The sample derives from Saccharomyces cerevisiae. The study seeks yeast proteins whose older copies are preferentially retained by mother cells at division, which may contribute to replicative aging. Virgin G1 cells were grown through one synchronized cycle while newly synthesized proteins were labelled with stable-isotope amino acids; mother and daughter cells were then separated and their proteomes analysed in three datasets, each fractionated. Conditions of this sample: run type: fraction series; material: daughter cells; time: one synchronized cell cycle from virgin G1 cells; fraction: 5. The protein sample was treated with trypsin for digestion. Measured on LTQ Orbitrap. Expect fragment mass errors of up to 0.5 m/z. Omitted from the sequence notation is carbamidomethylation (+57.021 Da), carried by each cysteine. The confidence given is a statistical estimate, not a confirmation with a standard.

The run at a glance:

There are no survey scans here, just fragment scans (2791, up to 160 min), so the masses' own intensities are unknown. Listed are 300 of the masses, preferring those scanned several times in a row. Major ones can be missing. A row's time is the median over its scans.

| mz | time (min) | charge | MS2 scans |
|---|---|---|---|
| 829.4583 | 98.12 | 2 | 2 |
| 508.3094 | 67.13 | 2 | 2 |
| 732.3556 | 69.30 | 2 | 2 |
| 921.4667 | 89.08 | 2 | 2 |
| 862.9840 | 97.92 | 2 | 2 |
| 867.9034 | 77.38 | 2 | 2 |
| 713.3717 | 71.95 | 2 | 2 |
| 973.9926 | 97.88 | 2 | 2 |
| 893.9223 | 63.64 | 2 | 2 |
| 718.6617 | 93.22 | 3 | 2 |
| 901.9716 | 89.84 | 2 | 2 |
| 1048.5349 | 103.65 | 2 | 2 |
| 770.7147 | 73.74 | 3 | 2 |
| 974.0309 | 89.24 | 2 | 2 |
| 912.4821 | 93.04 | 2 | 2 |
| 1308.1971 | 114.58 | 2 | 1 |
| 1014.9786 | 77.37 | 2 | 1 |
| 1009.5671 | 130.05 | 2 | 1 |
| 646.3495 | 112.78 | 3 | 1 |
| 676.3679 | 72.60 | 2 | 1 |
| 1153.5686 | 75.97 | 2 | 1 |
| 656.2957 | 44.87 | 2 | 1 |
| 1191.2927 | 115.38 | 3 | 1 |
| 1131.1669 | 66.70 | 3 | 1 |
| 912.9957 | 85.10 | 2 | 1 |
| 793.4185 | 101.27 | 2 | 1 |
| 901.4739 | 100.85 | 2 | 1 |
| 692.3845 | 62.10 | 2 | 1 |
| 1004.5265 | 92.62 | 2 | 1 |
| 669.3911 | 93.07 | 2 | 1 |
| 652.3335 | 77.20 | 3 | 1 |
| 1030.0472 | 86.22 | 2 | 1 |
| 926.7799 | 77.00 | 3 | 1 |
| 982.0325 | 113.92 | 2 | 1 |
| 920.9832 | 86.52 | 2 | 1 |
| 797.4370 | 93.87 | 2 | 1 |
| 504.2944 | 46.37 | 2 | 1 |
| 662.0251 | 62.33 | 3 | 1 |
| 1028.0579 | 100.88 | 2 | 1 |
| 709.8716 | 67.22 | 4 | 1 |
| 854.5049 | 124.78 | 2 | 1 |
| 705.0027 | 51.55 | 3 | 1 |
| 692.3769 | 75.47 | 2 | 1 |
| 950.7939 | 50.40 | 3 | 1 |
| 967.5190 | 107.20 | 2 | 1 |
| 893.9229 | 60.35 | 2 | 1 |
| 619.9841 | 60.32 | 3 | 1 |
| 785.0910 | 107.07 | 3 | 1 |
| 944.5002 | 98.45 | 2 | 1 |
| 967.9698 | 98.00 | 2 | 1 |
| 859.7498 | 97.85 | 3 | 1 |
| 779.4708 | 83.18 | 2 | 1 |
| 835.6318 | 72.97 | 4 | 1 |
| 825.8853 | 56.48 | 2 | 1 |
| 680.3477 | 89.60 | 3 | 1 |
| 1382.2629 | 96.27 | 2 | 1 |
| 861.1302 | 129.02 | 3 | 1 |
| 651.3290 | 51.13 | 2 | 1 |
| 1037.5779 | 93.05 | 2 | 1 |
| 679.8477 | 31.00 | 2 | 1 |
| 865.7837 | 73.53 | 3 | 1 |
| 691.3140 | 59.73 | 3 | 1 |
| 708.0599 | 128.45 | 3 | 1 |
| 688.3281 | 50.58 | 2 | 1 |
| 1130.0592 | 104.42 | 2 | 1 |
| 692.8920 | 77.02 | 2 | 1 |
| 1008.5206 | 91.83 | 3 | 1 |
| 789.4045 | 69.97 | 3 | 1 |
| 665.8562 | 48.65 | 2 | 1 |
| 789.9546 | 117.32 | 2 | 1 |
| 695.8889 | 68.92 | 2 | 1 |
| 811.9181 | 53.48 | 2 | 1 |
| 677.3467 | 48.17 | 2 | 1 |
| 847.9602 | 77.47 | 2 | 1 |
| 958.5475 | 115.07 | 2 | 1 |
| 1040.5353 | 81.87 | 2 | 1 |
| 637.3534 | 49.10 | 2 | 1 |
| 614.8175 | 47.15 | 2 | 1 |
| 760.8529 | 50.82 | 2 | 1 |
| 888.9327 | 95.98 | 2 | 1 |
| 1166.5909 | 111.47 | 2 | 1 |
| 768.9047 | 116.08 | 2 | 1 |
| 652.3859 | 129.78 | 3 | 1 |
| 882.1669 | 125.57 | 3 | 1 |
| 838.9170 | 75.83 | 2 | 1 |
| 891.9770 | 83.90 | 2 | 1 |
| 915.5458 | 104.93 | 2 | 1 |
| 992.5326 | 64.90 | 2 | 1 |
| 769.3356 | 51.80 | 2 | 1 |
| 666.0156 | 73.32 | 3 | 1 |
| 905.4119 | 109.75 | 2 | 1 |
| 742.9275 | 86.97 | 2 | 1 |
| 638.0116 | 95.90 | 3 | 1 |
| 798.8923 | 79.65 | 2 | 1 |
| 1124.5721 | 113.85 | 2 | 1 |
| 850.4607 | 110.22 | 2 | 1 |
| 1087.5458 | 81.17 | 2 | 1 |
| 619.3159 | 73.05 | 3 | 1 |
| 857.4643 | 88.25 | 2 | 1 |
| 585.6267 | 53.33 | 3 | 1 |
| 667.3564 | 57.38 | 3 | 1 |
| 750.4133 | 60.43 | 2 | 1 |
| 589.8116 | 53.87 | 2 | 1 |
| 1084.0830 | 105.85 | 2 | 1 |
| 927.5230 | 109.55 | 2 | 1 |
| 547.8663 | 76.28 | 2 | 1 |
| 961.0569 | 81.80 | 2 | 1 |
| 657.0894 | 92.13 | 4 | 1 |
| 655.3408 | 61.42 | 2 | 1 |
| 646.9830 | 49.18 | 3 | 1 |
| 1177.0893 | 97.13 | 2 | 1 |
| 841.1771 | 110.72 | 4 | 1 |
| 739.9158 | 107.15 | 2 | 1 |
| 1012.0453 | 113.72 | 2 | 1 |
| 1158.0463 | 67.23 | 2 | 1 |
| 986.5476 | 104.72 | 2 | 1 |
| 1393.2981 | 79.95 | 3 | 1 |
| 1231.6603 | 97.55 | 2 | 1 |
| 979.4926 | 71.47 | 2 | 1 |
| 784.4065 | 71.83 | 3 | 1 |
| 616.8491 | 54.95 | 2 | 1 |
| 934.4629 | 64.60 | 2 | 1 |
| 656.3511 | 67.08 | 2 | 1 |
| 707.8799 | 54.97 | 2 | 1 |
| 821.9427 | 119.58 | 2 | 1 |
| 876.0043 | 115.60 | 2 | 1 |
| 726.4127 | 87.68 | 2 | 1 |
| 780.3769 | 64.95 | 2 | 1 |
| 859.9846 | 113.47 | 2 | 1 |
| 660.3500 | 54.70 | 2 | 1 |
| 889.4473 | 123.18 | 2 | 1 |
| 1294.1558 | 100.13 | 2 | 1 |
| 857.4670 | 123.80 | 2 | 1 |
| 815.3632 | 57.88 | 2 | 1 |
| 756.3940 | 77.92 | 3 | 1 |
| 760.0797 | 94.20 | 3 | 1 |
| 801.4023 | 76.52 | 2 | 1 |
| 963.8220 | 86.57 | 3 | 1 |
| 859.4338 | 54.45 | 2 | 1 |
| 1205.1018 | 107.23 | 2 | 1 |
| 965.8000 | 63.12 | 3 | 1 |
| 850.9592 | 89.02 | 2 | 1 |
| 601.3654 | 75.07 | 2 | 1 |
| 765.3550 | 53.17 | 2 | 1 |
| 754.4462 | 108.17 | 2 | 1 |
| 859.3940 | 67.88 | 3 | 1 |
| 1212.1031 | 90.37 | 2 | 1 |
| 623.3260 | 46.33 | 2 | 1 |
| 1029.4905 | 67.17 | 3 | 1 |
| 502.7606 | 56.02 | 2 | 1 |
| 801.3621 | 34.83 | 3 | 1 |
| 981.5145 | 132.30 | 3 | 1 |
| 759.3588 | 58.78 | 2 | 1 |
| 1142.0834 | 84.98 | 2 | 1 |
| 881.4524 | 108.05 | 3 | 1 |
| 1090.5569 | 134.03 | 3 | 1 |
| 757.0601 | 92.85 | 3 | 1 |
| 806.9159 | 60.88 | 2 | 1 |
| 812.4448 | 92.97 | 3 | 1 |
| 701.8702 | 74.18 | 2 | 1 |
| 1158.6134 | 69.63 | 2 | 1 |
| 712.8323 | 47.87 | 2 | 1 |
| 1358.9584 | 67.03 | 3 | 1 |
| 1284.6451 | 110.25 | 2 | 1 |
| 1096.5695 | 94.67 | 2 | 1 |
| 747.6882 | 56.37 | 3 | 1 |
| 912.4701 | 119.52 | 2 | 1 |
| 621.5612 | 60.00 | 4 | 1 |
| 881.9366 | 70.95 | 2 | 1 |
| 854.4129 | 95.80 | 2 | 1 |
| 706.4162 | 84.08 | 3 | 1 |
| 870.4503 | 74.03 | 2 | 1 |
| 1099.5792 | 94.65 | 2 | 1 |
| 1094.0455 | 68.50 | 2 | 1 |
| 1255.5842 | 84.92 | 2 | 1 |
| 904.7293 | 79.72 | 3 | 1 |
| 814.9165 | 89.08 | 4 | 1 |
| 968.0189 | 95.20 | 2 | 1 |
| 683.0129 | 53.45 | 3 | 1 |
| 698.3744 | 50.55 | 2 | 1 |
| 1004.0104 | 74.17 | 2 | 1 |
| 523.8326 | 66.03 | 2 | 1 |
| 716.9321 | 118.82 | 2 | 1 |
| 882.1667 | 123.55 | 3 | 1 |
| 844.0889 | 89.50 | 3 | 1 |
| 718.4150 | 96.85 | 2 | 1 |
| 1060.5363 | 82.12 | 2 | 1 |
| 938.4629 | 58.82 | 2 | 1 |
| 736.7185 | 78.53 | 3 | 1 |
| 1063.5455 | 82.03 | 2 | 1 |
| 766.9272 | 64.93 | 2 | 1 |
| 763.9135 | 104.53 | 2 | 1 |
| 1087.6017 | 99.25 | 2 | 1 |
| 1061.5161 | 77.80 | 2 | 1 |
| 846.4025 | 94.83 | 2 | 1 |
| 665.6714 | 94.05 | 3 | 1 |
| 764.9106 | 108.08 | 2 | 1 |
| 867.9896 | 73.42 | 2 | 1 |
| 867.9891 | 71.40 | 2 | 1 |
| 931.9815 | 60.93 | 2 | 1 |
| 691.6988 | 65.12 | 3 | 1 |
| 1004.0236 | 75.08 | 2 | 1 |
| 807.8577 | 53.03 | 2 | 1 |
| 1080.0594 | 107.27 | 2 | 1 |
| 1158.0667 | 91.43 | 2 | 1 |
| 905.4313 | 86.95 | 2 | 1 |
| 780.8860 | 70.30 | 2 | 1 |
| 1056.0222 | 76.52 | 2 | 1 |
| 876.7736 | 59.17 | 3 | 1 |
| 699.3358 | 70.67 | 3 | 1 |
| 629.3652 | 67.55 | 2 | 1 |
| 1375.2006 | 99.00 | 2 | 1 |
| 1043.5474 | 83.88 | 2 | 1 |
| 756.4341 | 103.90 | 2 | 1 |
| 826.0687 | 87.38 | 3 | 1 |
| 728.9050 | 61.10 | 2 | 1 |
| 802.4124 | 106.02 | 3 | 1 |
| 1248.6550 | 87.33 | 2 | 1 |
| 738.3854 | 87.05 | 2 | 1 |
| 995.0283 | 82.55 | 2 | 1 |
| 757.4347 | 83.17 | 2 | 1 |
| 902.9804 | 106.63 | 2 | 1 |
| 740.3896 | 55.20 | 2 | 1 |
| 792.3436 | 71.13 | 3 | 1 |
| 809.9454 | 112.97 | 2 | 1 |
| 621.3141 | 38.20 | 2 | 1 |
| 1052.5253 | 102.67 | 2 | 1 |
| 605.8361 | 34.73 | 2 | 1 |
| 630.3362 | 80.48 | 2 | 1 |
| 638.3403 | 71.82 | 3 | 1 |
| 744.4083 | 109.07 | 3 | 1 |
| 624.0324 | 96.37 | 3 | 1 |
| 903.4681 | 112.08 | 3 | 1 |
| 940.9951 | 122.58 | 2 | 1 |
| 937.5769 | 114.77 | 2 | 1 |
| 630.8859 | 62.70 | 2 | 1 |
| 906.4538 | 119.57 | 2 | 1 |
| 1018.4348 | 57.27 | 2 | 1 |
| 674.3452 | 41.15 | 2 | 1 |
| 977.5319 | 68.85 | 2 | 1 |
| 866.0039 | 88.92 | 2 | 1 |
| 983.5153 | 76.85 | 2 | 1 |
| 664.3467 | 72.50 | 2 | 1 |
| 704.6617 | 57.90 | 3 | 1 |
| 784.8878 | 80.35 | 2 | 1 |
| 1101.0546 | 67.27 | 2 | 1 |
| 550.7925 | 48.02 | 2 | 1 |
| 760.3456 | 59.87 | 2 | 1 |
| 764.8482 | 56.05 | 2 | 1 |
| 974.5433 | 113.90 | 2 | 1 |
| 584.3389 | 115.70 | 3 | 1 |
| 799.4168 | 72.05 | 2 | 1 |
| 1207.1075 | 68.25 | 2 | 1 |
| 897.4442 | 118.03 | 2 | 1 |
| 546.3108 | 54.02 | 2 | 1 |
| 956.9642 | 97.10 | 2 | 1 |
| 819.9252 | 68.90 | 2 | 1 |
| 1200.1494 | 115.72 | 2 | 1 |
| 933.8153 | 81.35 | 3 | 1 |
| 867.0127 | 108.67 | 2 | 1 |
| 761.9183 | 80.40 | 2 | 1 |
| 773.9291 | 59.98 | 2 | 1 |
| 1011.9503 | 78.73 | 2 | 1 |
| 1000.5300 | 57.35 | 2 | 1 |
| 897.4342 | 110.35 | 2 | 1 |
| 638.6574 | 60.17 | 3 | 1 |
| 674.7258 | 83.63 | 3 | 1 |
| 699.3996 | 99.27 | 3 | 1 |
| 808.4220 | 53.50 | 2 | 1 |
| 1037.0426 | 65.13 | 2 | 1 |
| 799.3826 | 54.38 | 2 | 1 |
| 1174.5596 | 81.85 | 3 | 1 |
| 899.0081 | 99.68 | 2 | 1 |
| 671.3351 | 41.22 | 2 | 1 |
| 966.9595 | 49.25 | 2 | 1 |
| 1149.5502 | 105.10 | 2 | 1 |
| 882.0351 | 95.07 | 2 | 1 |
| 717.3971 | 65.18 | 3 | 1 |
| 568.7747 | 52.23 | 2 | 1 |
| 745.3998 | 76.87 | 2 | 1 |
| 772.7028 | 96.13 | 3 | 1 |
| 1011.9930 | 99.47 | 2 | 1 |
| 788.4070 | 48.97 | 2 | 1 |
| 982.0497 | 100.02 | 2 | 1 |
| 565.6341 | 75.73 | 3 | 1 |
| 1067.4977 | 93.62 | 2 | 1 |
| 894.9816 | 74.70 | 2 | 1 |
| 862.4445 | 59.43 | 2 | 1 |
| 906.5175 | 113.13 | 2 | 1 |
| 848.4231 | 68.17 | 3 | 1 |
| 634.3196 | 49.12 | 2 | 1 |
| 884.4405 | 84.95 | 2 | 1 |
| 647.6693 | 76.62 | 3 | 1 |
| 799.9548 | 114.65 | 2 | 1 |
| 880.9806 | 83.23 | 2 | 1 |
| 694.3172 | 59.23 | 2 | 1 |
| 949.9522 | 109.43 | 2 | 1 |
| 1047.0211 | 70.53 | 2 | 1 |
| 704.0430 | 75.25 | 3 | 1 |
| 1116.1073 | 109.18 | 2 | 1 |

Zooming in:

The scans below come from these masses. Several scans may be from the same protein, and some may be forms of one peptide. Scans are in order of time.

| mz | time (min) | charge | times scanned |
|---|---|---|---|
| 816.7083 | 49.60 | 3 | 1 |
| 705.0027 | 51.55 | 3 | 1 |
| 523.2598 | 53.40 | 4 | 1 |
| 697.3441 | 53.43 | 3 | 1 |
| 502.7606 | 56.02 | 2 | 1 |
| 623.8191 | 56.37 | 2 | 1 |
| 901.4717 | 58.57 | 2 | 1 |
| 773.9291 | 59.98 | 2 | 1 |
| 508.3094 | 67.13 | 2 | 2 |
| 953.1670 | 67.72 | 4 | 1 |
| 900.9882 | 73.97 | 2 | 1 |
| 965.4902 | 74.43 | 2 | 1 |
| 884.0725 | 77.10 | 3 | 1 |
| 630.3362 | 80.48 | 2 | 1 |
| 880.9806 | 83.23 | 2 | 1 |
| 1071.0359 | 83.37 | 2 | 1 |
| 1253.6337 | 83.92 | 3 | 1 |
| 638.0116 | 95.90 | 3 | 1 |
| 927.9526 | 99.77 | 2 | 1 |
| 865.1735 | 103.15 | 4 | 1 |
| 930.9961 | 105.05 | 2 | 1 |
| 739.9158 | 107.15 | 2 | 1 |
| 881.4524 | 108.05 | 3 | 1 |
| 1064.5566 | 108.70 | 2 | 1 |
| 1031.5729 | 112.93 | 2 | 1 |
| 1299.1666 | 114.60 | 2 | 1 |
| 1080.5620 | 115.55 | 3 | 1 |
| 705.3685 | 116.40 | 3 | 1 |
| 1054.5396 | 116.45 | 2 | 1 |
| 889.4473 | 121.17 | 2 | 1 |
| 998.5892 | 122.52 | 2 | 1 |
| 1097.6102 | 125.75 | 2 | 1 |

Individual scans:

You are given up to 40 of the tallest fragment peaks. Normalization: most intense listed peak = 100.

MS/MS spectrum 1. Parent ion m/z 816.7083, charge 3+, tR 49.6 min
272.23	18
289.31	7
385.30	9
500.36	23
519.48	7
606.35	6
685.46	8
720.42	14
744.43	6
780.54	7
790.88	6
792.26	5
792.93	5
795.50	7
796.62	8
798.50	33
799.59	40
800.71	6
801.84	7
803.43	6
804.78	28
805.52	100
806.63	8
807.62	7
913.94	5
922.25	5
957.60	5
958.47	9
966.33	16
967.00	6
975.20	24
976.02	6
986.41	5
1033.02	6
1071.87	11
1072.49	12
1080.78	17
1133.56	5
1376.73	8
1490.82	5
Explained peaks: b14-H2O(2+) 805.52, b7 798.50, y17(2+) 975.20, b4 500.36, y2-NH3 272.23, b19(2+) 1080.78, y17-H2O(2+) or y17-NH3(2+) 966.33, y6 720.42, y9 1072.49, b19-H2O(2+) or b19-NH3(2+) 1071.87, y8 958.47, b3 385.30, b6 685.46, b12 1376.73, y2 289.31, b7-H2O 780.54, y4 519.48, y7-H2O 803.43, y5 606.35, b16(2+) 922.25, b13 1490.82, b10 1133.56
Best candidate: RIDDANISTFNENHTNSTENR - confident
From: Uncharacterized vacuolar membrane protein YNL115C (YNL115C, P53925) (or a close relative)

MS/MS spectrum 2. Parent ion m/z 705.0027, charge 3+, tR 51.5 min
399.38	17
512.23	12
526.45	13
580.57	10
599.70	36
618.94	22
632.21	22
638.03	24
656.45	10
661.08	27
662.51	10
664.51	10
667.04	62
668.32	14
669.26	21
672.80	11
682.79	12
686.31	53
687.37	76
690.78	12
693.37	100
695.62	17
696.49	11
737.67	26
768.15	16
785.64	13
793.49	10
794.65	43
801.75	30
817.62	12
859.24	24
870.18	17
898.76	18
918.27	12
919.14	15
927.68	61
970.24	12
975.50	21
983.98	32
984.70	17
Explained peaks: y17(3+) 667.04, b16(2+) 927.68, b14(2+) 794.65, y15(3+) 599.70, b17(2+) 983.98, y13(2+) 801.75, y12(2+) 737.67, b15(2+) 859.24, y15(2+) 898.76, y14(2+) 870.18, y6(2+) or y10-H2O(3+) 399.38, y4 526.45, b5 512.23, y14(3+) 580.57
Best candidate: DSDGHQFIITSDRDEHIK - confident
From: tRNA (guanine-N(7)-)-methyltransferase non-catalytic subunit TRM82 (TRM82, Q03774)

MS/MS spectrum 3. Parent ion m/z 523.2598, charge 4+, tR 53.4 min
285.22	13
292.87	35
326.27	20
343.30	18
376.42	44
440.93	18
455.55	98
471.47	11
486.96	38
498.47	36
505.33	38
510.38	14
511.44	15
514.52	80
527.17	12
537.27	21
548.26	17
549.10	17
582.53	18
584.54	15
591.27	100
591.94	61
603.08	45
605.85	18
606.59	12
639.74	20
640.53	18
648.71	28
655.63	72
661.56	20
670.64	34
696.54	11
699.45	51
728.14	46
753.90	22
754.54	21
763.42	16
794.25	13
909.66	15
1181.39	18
Explained peaks: b10(2+) 591.27, y8(2+) 455.55, y6 699.45, y13(2+) 728.14, y16(3+) 603.08, b6(2+) 376.42, b8(2+) 498.47, y5(2+) 292.87, y12(2+) 670.64, y17(3+) or b17(3+) 648.71, b13(2+) 753.90, b4 537.27, y3-NH3 326.27, b11(2+) 639.74, y12-H2O(2+) 661.56, y3 343.30, b10 1181.39, y11(2+) 605.85, b7(2+) 440.93, b10-H2O(2+) 582.53, y10(2+) 548.26, y5 584.54, y8 909.66, b2 285.22, b9(2+) 527.17, b12(2+) 696.54, y4 471.47
Best candidate: FHDHVDEDGEPIDIKPVK - confident
From: Coronin-like protein (CRN1, Q06440)

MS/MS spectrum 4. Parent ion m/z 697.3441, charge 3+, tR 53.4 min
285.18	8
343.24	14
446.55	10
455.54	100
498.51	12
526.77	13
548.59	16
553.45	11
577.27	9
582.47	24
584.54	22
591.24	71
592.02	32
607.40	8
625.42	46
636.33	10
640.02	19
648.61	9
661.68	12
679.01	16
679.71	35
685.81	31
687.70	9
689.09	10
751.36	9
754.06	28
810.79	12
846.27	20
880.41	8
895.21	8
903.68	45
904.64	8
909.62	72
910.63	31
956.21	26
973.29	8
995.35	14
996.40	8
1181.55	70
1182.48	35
The same neutral mass as scan 3, in a different charge state and at about the same time. Shared peaks include scan 3's b10(2+), b11(2+), b13(2+), y3, y5, y8, y8(2+) and y10(2+).
Explained peaks: y8(2+) 455.54, y8 909.62, b10(2+) 591.24, b10 1181.55, y16(2+) 903.68, b10 isotope 1182.48, y8 isotope 910.63, b13(2+) 754.06, b10-H2O(2+) 582.47, y5 584.54, y15(2+) 846.27, b11(2+) 640.02, y10(2+) 548.59, b8 995.35, y3 343.24, b9(2+) 526.77, b8(2+) 498.51, b14(2+) 810.79, b5 636.33, b6 751.36, b2 285.18, b7 880.41, b8 isotope 996.40
Best candidate: FHDHVDEDGEPIDIKPVK - confident
From: Coronin-like protein (CRN1, Q06440)

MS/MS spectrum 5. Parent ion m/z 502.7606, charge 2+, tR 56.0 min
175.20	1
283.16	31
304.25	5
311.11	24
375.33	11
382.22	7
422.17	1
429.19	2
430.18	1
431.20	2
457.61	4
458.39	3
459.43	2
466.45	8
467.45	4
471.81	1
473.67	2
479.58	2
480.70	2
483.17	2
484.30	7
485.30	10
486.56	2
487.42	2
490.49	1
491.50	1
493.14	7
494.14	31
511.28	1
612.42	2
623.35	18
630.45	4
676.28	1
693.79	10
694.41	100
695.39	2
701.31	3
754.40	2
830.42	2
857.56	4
Explained peaks: y6 694.41, a2 283.16, b2 311.11, y5 623.35, b3 382.22, b4-H2O 493.14, y7 857.56, b4 511.28
Best candidate: FYAELAER[Label:13C(6)] - confident
From: Cytochrome c oxidase subunit 9, mitochondrial (COX9, P07255)

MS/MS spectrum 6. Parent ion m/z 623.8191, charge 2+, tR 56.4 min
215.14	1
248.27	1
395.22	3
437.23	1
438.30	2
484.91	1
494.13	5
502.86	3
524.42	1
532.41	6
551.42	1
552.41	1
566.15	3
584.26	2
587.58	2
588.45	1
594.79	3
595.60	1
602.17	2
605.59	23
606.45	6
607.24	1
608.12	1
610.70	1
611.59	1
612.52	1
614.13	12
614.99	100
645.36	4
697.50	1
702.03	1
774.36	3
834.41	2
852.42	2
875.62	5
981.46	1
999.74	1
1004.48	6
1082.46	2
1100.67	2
Explained peaks: precursor-H2O(2+) 614.99, y8 1004.48, y4 532.41, y7 875.62, y5 645.36, y8(2+) 502.86, y3 395.22, y6 774.36, b5-H2O 584.26, b7 852.42
Best candidate: EIETEIHFTK - confident
From: Prolyl 3,4-dihydroxylase TPA1 (TPA1, P40032)

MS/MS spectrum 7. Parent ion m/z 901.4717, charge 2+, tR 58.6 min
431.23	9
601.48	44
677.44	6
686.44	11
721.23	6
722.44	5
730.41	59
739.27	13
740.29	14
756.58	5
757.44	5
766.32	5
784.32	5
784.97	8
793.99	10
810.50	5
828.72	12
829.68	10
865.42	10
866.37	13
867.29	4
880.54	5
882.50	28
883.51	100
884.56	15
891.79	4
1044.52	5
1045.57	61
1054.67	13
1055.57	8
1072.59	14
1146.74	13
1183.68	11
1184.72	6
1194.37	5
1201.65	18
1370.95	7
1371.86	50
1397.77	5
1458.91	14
Explained peaks: y9 1045.57, y12 1371.86, y13 1458.91, b7-NH3 740.29, b7-H2O 739.27, y10 1146.74, y12(2+) 686.44, y14(2+) 793.99, b4 431.23, y14-H2O(2+) 784.97, y12-H2O(2+) 677.44, b7 757.44
Best candidate: NTQSPQTPLVEPVTER[Label:13C(6)] - probable
From: Pre-mRNA-splicing factor SNU114 (SNU114, P36048)

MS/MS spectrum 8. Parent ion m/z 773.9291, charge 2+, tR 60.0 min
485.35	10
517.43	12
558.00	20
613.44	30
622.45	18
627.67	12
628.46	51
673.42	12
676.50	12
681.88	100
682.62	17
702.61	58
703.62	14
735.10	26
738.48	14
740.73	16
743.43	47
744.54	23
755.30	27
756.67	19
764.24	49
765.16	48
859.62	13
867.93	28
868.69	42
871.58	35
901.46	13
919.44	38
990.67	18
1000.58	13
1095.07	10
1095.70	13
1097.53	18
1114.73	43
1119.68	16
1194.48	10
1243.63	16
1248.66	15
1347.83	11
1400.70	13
Explained peaks: y11(2+) 681.88, y5 628.46, y6 743.43, b8 919.44, y6 isotope 744.54, y12(2+) 738.48, y7-H2O 859.62, b8-H2O 901.46, b10 1194.48
Best candidate: AILENEK[Label:13C(6)]DFQSLK[Label:13C(6)] - likely
From: Hsp90 co-chaperone Cdc37 (CDC37, P06101), if the peptide is right

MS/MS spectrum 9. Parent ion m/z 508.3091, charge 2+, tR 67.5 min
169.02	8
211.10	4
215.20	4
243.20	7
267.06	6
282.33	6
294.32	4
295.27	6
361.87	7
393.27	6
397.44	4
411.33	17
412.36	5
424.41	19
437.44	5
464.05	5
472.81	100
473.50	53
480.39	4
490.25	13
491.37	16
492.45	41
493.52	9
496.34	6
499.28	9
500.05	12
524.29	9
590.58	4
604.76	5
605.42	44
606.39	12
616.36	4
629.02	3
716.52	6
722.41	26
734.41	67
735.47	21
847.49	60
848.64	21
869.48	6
Explained peaks: y8(2+) 472.81, y6 734.41, y7 847.49, y5 605.42, y4 492.45, y7 isotope 848.64, y6 isotope 735.47, y7(2+) 424.41, b4 411.33, precursor-NH3(2+) 500.05, y5 isotope 606.39, precursor-H2O(2+) 499.28, y4 isotope 493.52, b5 524.29, b2 169.02, b4-H2O 393.27, a5 496.34, b4 isotope 412.36
Best candidate: APIEIPLEK[Label:13C(6)] - confident
From: Protein SCP160 (SCP160, P06105)

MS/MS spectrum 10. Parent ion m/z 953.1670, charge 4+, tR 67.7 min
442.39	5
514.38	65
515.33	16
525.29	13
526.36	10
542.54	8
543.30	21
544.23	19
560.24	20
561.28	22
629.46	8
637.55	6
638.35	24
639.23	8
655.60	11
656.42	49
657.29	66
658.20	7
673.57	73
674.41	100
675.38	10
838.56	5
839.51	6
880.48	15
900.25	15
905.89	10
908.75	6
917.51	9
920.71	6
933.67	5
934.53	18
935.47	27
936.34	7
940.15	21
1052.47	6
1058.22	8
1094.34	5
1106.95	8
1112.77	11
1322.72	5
Explained peaks: y5 638.35, y7 880.48, y5 isotope 639.23, b20(2+) 1322.72
Best candidate: QQQQQQWFMDEQQQQQQHFNATNNQYGDQR - possible
From: Protein transport protein SEC9 (SEC9, P40357), if the peptide is right

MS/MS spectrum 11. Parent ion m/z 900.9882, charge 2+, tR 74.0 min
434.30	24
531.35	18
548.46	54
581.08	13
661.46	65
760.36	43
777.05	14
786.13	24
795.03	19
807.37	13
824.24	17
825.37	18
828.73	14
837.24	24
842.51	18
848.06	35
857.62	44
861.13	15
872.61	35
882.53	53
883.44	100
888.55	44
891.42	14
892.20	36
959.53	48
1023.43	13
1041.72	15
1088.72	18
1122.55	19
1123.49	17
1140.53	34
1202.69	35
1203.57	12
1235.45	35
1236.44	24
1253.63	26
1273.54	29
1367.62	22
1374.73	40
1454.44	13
Explained peaks: y6 661.46, y5 548.46, y9 959.53, y8 888.55, y7 760.36, y13 1374.73, precursor-H2O(2+) 892.20, y11 1202.69, b11 1140.53, y12 1273.54, b12 1253.63, y15-H2O(2+) 786.13, y4 434.30, b13 1367.62, y15(2+) 795.03, b11-H2O 1122.55, y5-NH3 531.35, b8-NH3 825.37, y10 1088.72, b8 842.51, b11-H2O isotope 1123.49, b10 1041.72, b10-H2O 1023.43, y11 isotope 1203.57
Best candidate: LVTITANEAQVLNSAEK - confident
From: Phosphatidylinositol 4-kinase PIK1 (PIK1, P39104)

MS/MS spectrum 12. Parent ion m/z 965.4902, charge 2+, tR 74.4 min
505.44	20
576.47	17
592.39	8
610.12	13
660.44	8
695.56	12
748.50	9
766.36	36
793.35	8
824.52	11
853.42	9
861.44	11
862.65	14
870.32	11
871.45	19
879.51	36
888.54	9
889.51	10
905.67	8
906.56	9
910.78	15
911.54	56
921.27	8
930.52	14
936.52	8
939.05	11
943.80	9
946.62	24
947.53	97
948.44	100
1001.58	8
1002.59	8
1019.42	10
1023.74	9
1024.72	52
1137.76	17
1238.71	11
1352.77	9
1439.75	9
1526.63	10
Explained peaks: y8 911.54, y9 1024.72, y16(2+) 871.45, y10 1137.76, y16-H2O(2+) 862.65, y6 695.56, y7 824.52, y11 1238.71, b10 1019.42, b9-NH3 889.51, y14 1526.63, b9 906.56, y13 1439.75, b9-H2O 888.54, y12 1352.77, b10-NH3 1002.59, b8 793.35, b10-H2O 1001.58
Best candidate: TSTNSSNTIISELATQEK[Label:13C(6)] - confident
From: Leucine-rich repeat-containing protein SOG2 (SOG2, Q08817)

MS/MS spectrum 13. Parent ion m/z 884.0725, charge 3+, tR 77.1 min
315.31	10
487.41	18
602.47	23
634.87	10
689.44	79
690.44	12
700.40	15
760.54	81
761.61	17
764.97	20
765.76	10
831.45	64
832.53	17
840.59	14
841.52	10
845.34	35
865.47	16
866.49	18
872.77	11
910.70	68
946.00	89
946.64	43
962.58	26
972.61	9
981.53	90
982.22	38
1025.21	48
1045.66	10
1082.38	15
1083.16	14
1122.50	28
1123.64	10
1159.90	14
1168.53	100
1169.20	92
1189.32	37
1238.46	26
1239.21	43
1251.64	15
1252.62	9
Explained peaks: y21(2+) 1168.53, b18(2+) 981.53, b17(2+) 946.00, y7 760.54, y6 689.44, b16(2+) 910.70, y8 831.45, b19(2+) 1025.21, b22(2+) 1189.32, b15(2+) 845.34, y10 1122.50, y9 962.58, b23(2+) 1238.46, y5 602.47, b14(2+) 764.97, y4 487.41, y7 isotope 761.61, y8 isotope 832.53, y11 1251.64, b13(2+) 700.40, b20(2+) 1082.38, y6 isotope 690.44, y10 isotope 1123.64, b3 315.31, b12(2+) 634.87, b18-H2O(2+) 972.61, y11 isotope 1252.62
Best candidate: AKDPHAYISGDIMECMAASDNVVR - confident
From: Mannose-6-phosphate isomerase (PMI40, P29952)

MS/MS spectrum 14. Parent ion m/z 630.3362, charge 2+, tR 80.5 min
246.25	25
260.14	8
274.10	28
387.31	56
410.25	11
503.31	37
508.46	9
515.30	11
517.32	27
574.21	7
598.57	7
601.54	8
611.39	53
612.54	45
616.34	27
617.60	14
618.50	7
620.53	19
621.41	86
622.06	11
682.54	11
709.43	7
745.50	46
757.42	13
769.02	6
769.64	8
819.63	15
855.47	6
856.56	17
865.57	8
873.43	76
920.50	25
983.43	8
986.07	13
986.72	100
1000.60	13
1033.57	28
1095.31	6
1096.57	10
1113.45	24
Explained peaks: y8 986.72, precursor-H2O(2+) 621.41, y7 873.43, b3 387.31, y6 745.50, y4 503.31, b2 274.10, y5 616.34, a2 246.25, b9 1113.45, y7-NH3 856.56, b8 1000.60, b6 757.42, b4 515.30, b9-NH3 1096.57, y2 260.14, b8-NH3 983.43, y5-H2O 598.57, y7-H2O 855.47
Best candidate: CLLQEINELK - confident
From: UBA domain-containing protein RUP1 (RUP1, Q12242)

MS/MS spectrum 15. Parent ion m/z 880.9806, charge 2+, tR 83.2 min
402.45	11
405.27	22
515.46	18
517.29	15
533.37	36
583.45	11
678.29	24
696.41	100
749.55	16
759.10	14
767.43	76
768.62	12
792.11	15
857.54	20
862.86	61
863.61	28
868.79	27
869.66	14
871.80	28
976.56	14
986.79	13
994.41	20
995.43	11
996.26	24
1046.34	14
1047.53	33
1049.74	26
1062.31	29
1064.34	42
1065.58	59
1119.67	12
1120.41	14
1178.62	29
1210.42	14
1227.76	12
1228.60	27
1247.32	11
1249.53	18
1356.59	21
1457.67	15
Explained peaks: y9 1064.34, precursor-H2O(2+) 871.80, y3 405.27, b12 1356.59, b13 1457.67, y9-H2O 1046.34, y7(2+) 402.45
Best candidate: EITKPKNFVEGITER - probable
From: Bud site selection protein 3 (BUD3, P25558)

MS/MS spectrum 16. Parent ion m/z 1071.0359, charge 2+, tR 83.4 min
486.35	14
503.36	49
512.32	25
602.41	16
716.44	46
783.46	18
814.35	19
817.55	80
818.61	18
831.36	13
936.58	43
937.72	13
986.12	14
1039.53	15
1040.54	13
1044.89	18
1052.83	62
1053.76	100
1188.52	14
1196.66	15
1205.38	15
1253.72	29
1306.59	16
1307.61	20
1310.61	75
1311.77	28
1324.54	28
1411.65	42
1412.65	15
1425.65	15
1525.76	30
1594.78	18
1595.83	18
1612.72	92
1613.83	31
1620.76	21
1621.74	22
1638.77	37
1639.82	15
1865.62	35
Explained peaks: y15 1612.72, y12 1310.61, y8 936.58, y13 1411.65, y15 isotope 1613.83, y14 1525.76, y11 1253.72, y12 isotope 1311.77, b5-NH3 512.32, b8-NH3 814.35, y15-H2O 1594.78, y15-H2O isotope 1595.83, y13 isotope 1412.65, b12 1205.38, y10 1196.66, y18(2+) 986.12, b12-NH3 1188.52, b8 831.36, y8 isotope 937.72
Best candidate: GIMNISNTGGEMLTNVQVEK[Label:13C(6)] - probable
From: Assembly chaperone of RPL4 (ACL4, Q03771)

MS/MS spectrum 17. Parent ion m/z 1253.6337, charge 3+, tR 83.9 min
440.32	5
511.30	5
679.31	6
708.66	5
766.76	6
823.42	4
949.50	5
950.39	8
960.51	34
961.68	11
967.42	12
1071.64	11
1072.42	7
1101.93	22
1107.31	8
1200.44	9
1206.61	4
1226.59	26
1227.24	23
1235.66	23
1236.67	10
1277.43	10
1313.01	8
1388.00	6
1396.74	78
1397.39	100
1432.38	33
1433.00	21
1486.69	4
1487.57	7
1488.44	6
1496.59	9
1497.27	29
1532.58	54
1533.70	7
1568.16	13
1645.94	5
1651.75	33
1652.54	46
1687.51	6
Explained peaks: y28(2+) 1396.74, y13 or y31(2+) 1532.58, y8 960.51, y34(2+) 1651.75, y29(2+) 1432.38, y24(2+) 1226.59, y34(3+) 1101.93, y32(2+) 1568.16, b10 967.42, y8 isotope 961.68, y20(2+) 1071.64, y25(2+) 1277.43, y30(2+) 1496.59, y21(2+) 1107.31, b10-NH3 950.39, y26(2+) 1313.01, y35(2+) 1687.51, y13(2+) 766.76, b7-NH3 679.31, y14 1645.94, b13 1206.61, y14(2+) 823.42
Best candidate: QEQAPAAAEAPAATPAAAPASAAVLPTNFLPPPQHNDR - probable
From: Actin cytoskeleton-regulatory complex protein SLA1 (SLA1, P32790)

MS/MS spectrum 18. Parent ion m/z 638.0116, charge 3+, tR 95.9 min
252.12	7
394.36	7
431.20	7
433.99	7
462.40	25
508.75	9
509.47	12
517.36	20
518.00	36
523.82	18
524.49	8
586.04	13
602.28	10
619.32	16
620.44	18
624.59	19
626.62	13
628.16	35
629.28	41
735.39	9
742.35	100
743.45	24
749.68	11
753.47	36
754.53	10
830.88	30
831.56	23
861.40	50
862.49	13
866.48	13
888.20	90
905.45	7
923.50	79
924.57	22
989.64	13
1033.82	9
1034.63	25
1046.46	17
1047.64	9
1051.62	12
Explained peaks: b6 742.35, y15(2+) 888.20, b5 629.28, y14(2+) 830.88, b6 isotope 743.45, y10(2+) 586.04, y13(2+) 749.68, b2 252.12
Best candidate: HNYVDILQGIEDDLK[Label:13C(6)]K[Label:13C(6)] - possible
From: Signal recognition particle receptor subunit alpha homolog (SRP101, P32916), if the peptide is right

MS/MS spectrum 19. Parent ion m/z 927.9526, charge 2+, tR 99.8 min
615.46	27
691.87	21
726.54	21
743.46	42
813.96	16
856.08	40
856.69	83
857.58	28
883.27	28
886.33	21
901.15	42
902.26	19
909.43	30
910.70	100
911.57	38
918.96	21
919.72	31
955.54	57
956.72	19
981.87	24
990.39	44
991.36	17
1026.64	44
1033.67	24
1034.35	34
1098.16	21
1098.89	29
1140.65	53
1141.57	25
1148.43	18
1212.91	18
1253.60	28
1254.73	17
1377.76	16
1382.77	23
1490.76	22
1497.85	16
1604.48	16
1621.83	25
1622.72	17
Explained peaks: y7 856.69, y8 955.54, y10 1140.65, y9 1026.64, y6 743.46, y7 isotope 857.58, y11 1253.60, y5 615.46, b14 1621.83, y10 isotope 1141.57, y12 1382.77, b13 1490.76, precursor-H2O(2+) 918.96, y12(2+) 691.87, y8 isotope 956.72, b14 isotope 1622.72, y11 isotope 1254.73, y14(2+) 813.96, b12 1377.76, y13 1497.85
Best candidate: NNEDELNAVIQHLMSK - confident
From: ATP-dependent RNA helicase MAK5 (MAK5, P38112)

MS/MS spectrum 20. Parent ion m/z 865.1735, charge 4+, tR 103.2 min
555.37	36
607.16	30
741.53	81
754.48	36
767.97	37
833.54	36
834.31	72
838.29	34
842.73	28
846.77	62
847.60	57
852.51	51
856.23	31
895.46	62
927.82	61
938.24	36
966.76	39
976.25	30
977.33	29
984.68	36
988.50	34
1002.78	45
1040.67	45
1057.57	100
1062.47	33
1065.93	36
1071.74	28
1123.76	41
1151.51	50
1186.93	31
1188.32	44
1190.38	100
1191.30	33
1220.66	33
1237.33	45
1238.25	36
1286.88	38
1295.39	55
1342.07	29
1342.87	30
Explained peaks: y28(3+) 1057.57, y7 741.53, y24(3+) 895.46, y16(2+) 927.82, b22(2+) 1295.39, y20(2+) 1151.51, y22(2+) 1237.33, b17(2+) 1002.78, b20(2+) 1188.32, b19(2+) 1123.76, y20(3+) 767.97, y5 555.37, y9 984.68, y25(3+) 938.24, y21(2+) 1186.93, y26(3+) 976.25, y11(2+) 607.16, y24(2+) or y12 1342.07, b28(3+) 1071.74
Best candidate: CQDENKPLTAGCMVHYVIEEVDKGEPLVVK - confident
From: Phosphoribosylglycinamide formyltransferase (ADE8, P04161)

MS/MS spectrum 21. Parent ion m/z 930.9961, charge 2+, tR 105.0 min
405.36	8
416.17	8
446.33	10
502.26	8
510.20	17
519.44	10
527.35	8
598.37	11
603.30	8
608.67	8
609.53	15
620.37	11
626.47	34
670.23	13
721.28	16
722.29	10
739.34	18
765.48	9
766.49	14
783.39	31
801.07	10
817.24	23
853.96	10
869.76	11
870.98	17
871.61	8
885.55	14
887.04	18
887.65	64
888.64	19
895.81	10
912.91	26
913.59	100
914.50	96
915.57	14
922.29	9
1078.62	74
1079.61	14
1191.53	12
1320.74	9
Explained peaks: y9 1078.62, b7 783.39, y14(2+) or y7-NH3 817.24, y6 721.28, b7-NH3 766.49, y9 isotope 1079.61, b6 670.23, y10 1191.53, y5 620.37, y4 519.44, y6 isotope 722.29, y11 1320.74, b7-H2O 765.48, precursor-H2O(2+) 922.29, y5-NH3 603.30, y3 405.36, y4-NH3 502.26
Best candidate: INIEAEIFPITTNVMR - confident
From: RQC trigger complex helicase SLH1 (SLH1, P53327)

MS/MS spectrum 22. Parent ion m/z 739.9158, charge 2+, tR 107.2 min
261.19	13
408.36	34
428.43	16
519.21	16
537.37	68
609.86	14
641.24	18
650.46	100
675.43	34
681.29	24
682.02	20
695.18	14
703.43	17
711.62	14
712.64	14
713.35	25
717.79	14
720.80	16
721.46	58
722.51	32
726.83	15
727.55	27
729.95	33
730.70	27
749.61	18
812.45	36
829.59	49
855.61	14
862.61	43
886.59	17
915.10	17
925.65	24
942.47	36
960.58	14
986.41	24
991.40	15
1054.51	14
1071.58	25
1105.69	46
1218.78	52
Explained peaks: y5 650.46, y4 537.37, y10 1218.78, b7 829.59, y9 1105.69, y7 862.61, y3 408.36, b9 1071.58, b8-NH3 925.65, y6 749.61, y10(2+) 609.86, b2 261.19
Best candidate: LFINELVLENFK - confident
From: Structural maintenance of chromosomes protein 4 (SMC4, Q12267)

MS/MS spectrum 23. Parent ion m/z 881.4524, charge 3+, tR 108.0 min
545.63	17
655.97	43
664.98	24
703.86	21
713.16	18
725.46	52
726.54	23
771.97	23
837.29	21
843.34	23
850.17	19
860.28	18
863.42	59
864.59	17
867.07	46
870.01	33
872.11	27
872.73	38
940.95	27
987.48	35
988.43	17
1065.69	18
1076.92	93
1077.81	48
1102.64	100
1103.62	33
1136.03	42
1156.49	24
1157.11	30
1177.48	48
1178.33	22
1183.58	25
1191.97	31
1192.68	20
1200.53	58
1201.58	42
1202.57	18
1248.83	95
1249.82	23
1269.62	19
Explained peaks: y10 1102.64, b22(2+) 1248.83, y21(2+) 1200.53, y7 725.46, b11-H2O(2+) 655.97, y20(2+) 1136.03, y8 872.73, y9 987.48, y10 isotope 1103.62, b21(2+) 1191.97, y17(2+) 940.95, b11(2+) 664.98, b20(2+) 1156.49, y7 isotope 726.54, y9 isotope 988.43
Best candidate: NEEYNLLHTITLVDDFGSIHALK - confident
From: Killer toxin-resistance protein 5 (KRE5, P22023)

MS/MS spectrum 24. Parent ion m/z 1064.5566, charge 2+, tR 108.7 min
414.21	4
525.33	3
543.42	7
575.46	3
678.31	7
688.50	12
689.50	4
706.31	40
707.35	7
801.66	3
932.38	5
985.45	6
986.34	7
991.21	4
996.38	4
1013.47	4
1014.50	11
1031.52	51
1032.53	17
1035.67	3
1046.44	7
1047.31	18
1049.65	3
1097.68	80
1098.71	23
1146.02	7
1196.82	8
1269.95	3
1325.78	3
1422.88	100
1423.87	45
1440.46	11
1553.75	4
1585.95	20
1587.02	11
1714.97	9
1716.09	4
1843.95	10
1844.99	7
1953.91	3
Explained peaks: y13 1422.88, y10 1097.68, b8 1031.52, y13 isotope 1423.87, b5 706.31, y10 isotope 1098.71, y14 1585.95, b8 isotope 1032.53, y6 688.50, b8-NH3 1014.50, y14 isotope 1587.02, y16 1843.95, y15 1714.97, y11 1196.82, a5 678.31, b5 isotope 707.35, y16 isotope 1844.99, b4 543.42, b7 932.38, y17(2+) 991.21, b3 414.21, b8-H2O 1013.47, b13 1553.75, y6 isotope 689.50, y15 isotope 1716.09, y7 801.66, b4-H2O 525.33, y12 1325.78, y5 575.46, b17 1953.91
Best candidate: FHEEYPEVPQAILSSLLR - confident
From: Glutamate decarboxylase (GAD1, Q04792)

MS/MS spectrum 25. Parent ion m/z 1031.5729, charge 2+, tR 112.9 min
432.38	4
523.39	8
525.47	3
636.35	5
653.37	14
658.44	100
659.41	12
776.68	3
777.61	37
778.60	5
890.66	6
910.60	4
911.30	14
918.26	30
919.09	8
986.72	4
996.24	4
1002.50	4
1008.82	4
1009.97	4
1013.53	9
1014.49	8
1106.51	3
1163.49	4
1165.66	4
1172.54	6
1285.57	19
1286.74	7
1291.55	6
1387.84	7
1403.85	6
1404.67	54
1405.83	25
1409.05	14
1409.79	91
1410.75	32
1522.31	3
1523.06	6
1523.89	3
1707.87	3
Explained peaks: y11 1409.79, y6 777.61, y11 isotope 1410.75, b11 1285.57, b6 653.37, y15(2+) 911.30, b5-NH3 523.39, b11 isotope 1286.74, y7 890.66, y12 1523.06, b10 1172.54, b6-NH3 636.35, y6 isotope 778.60, y9 1165.66, y12 isotope 1523.89, y14 1707.87
Best candidate: IQIGQIPFQFILPEQER[Label:13C(6)] - probable
From: Pre-rRNA-processing protein FHL1 (FHL1, P39521)

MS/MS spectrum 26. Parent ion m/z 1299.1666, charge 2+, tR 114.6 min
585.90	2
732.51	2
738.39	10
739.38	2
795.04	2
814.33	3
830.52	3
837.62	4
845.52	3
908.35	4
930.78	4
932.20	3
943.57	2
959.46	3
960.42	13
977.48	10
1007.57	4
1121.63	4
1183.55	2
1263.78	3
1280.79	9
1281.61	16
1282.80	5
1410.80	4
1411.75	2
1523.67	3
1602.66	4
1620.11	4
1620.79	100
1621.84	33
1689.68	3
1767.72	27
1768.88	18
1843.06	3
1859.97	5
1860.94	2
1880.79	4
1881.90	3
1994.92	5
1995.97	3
Explained peaks: y14 1620.79, y14 isotope 1621.84, y15 1767.72, y15 isotope 1768.88, y11 1281.61, b8-NH3 960.42, b8 977.48, y6 738.39, b16 1859.97, y11 isotope 1282.80, y12 1410.80, y8 908.35, y16 1880.79, y9 1007.57, y7 837.62, y10 1121.63, y14-H2O 1602.66, b8-H2O 959.46, y16 isotope 1881.90, b7 830.52, b16-NH3 1843.06, y13 1523.67, b14 1689.68, y11-H2O 1263.78, y6 isotope 739.38, b16 isotope 1860.94, y12 isotope 1411.75
Best candidate: YPITQNLFPLECNVAVYESVLK - confident
From: Midasin (MDN1, Q12019)

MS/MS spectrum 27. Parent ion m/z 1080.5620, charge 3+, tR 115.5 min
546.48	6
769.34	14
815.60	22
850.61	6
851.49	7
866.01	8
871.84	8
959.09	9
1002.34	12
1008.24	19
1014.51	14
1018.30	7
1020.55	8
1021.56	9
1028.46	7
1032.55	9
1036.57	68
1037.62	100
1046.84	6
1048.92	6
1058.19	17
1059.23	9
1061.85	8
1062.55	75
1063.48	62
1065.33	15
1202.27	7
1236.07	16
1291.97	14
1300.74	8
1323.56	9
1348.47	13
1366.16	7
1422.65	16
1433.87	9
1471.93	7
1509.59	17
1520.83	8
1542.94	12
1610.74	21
Explained peaks: y10-H2O 1037.62, y15(2+) 815.60, b15 1610.74, b14 1509.59, y23(2+) 1236.07, y26(2+) 1422.65, y20(2+) 1065.33, b7 769.34, b25(2+) 1348.47, y14 1542.94, b27(2+) 1433.87, y18(2+) 959.09, b12 1323.56, y28(2+) 1520.83, y16(2+) 866.01, y24(2+) 1300.74, y25(2+) 1366.16
Best candidate: AQPVIMEPIMNVSVTSPNEFQGNVIGLLNK - probable
From: Elongation factor G, mitochondrial (MEF1, P25039)

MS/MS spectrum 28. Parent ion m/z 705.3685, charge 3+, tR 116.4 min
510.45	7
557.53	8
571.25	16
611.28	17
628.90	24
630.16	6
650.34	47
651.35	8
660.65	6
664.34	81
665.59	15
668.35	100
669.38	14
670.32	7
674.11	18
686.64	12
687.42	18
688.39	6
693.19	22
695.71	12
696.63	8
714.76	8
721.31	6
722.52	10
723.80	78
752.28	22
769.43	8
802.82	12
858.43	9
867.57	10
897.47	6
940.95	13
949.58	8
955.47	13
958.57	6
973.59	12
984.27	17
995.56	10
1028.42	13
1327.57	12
Explained peaks: b12(2+) 664.34, b11(2+) 628.90, y6 674.11, b10(2+) 571.25, b9 1028.42, y9 973.59, b12 1327.57, y8 858.43, y7-H2O 769.43, y17-H2O(2+) 949.58, b8 897.47, b13(2+) 721.31, y17(2+) 958.57
Best candidate: VVEFAITHMIDALGTEFSK[Label:13C(6)] - probable
From: Proteasome subunit alpha type-1 (SCL1, P21243)

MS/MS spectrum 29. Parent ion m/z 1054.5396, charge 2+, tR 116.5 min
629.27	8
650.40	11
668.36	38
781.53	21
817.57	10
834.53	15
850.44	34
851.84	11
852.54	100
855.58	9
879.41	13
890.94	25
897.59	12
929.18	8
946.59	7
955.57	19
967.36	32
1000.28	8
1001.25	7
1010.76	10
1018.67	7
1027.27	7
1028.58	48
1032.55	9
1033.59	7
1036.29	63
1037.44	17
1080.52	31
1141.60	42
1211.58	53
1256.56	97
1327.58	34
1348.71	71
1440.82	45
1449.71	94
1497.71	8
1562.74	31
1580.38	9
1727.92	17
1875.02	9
Compared with scan 28, the neutral mass is about 6.02 Da lighter. Recurring here: that scan's b8, b9 and b12. Shifted by that mass, divided by the ion's charge: scan 28's y6 to 668.36, y8 to 852.54, y9 to 967.36, y17(2+) to 955.57.
Explained peaks: y8 852.54, b11 1256.56, y13 1449.71, y12 1348.71, y11 1211.58, b9 1028.58, b13 1440.82, b10 1141.60, y6 668.36, b12 1327.58, y9 967.36, y10 1080.52, y14 1562.74, y16(2+) 890.94, y7 781.53, y17(2+) 955.57, b16 1727.92, y8-H2O 834.53, b8-H2O 879.41, b8 897.59, y6-H2O 650.40, y15(2+) 817.57, b17 1875.02, b16-H2O(2+) 855.58, b17-H2O(2+) 929.18, b14 1497.71, y17-H2O(2+) 946.59
Best candidate: VVEFAITHMIDALGTEFSK - confident
From: Proteasome subunit alpha type-1 (SCL1, P21243)

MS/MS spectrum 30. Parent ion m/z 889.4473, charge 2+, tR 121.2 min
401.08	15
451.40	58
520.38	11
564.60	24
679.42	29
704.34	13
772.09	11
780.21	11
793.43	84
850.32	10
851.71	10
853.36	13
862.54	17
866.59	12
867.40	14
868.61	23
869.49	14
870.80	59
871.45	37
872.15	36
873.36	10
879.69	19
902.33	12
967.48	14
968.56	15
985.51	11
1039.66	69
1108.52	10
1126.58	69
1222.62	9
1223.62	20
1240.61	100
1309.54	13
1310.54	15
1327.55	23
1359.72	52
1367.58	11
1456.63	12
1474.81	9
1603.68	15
Explained peaks: -
Best candidate: unidentified

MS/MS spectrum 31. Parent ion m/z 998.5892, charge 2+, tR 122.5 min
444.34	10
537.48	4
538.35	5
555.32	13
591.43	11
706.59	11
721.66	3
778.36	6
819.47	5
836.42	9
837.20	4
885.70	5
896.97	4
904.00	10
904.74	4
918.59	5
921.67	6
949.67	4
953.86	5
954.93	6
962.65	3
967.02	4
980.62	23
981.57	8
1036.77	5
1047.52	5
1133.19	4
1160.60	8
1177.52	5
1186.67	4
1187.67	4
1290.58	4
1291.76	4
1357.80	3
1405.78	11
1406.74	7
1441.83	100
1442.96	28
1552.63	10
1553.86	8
Explained peaks: y13 1441.83, y13 isotope 1442.96, b5 555.32, y5 591.43, y6 706.59, b13 1405.78, b14 1552.63, y4 444.34, b8 836.42, b13 isotope 1406.74, a9 921.67, y8 918.59, y16(2+) 885.70, y9 1047.52, b5-NH3 538.35, b11 1177.52, b12 1290.58, b5-H2O 537.48, b12 isotope 1291.76, b9 949.67, y13(2+) 721.66
Best candidate: LLSQIPLALEVLDFPTVK - confident
From: Protein kinase-like protein SCY1 (SCY1, P53009)

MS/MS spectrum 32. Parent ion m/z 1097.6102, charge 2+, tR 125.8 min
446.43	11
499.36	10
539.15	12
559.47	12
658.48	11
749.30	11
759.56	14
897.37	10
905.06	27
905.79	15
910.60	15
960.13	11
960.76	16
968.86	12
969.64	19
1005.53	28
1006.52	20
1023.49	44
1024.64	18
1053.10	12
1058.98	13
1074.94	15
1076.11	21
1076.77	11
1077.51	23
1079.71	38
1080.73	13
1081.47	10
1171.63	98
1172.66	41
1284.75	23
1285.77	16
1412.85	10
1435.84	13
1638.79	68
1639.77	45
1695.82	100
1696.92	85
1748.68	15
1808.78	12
Explained peaks: y16 1695.82, y11 1171.63, y16 isotope 1696.92, y15 1638.79, y15 isotope 1639.77, b10 1023.49, y11 isotope 1172.66, b10-H2O 1005.53, y17(2+) 905.06, y12 1284.75, b11-NH3 1077.51, b10 isotope 1024.64, y12 isotope 1285.77, b9 910.60, b17 1748.68, y7 759.56, b14 1435.84, y18(2+) 968.86, b6-NH3 539.15, y5 559.47, y17 1808.78, y6 658.48, y4 446.43, y13 1412.85, b5 499.36
Best candidate: SGIQLGPEQLAPLMTVLGLEK - confident
From: Uncharacterized protein YGL041W-A, mitochondrial (YGL041W-A, P0C5N3)

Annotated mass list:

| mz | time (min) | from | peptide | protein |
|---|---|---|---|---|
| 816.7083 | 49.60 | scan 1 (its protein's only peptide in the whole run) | RIDDANISTFNENHTNSTENR | YNL115C (or a close relative) (rests on one peptide) |
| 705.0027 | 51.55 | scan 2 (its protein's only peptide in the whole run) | DSDGHQFIITSDRDEHIK | TRM82 (rests on one peptide) |
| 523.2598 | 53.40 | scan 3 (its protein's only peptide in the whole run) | FHDHVDEDGEPIDIKPVK | CRN1 (rests on one peptide) |
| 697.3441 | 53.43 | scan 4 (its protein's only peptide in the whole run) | FHDHVDEDGEPIDIKPVK | CRN1 (rests on one peptide) |
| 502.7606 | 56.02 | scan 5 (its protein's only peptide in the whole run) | FYAELAER[Label:13C(6)] | COX9 (rests on one peptide) |
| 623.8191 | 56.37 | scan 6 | EIETEIHFTK | TPA1 |
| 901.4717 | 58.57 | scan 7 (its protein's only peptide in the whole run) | NTQSPQTPLVEPVTER[Label:13C(6)] | SNU114 (rests on one peptide) |
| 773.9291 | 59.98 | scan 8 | AILENEK[Label:13C(6)]DFQSLK[Label:13C(6)] (uncertain) | CDC37, if the peptide is right |
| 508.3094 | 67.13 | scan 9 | APIEIPLEK[Label:13C(6)] | SCP160 |
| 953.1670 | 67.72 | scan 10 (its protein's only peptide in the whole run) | QQQQQQWFMDEQQQQQQHFNATNNQYGDQR (uncertain) | SEC9, if the peptide is right (rests on one peptide) |
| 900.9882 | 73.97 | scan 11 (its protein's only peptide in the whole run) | LVTITANEAQVLNSAEK | PIK1 (rests on one peptide) |
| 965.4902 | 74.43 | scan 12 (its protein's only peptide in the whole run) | TSTNSSNTIISELATQEK[Label:13C(6)] | SOG2 (rests on one peptide) |
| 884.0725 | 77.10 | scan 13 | AKDPHAYISGDIMECMAASDNVVR | PMI40 |
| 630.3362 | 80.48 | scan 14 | CLLQEINELK | RUP1 |
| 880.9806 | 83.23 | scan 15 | EITKPKNFVEGITER | BUD3 |
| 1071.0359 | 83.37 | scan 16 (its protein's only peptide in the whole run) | GIMNISNTGGEMLTNVQVEK[Label:13C(6)] | ACL4 (rests on one peptide) |
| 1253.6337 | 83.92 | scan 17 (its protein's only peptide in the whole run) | QEQAPAAAEAPAATPAAAPASAAVLPTNFLPPPQHNDR | SLA1 (rests on one peptide) |
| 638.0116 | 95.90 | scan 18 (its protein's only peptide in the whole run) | HNYVDILQGIEDDLK[Label:13C(6)]K[Label:13C(6)] (only a guess) | SRP101, if the peptide is right (rests on one peptide) |
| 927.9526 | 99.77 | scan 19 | NNEDELNAVIQHLMSK | MAK5 |
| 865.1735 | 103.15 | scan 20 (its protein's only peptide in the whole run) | CQDENKPLTAGCMVHYVIEEVDKGEPLVVK | ADE8 (rests on one peptide) |
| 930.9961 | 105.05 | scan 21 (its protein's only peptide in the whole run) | INIEAEIFPITTNVMR | SLH1 (rests on one peptide) |
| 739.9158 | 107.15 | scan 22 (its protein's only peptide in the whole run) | LFINELVLENFK | SMC4 (rests on one peptide) |
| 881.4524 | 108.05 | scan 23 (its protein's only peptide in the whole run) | NEEYNLLHTITLVDDFGSIHALK | KRE5 (rests on one peptide) |
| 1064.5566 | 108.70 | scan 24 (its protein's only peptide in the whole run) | FHEEYPEVPQAILSSLLR | GAD1 (rests on one peptide) |
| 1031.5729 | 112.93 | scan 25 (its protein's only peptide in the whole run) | IQIGQIPFQFILPEQER[Label:13C(6)] | FHL1 (rests on one peptide) |
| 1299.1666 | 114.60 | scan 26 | YPITQNLFPLECNVAVYESVLK | MDN1 |
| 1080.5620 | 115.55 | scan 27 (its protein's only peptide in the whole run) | AQPVIMEPIMNVSVTSPNEFQGNVIGLLNK | MEF1 (rests on one peptide) |
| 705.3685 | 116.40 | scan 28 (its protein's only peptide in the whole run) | VVEFAITHMIDALGTEFSK[Label:13C(6)] | SCL1 (rests on one peptide) |
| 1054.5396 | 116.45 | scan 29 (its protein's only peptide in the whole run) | VVEFAITHMIDALGTEFSK | SCL1 (rests on one peptide) |
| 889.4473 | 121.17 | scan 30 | not assigned | - |
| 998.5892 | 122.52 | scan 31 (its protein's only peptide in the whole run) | LLSQIPLALEVLDFPTVK | SCY1 (rests on one peptide) |
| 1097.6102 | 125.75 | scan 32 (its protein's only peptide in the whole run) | SGIQLGPEQLAPLMTVLGLEK | YGL041W-A (rests on one peptide) |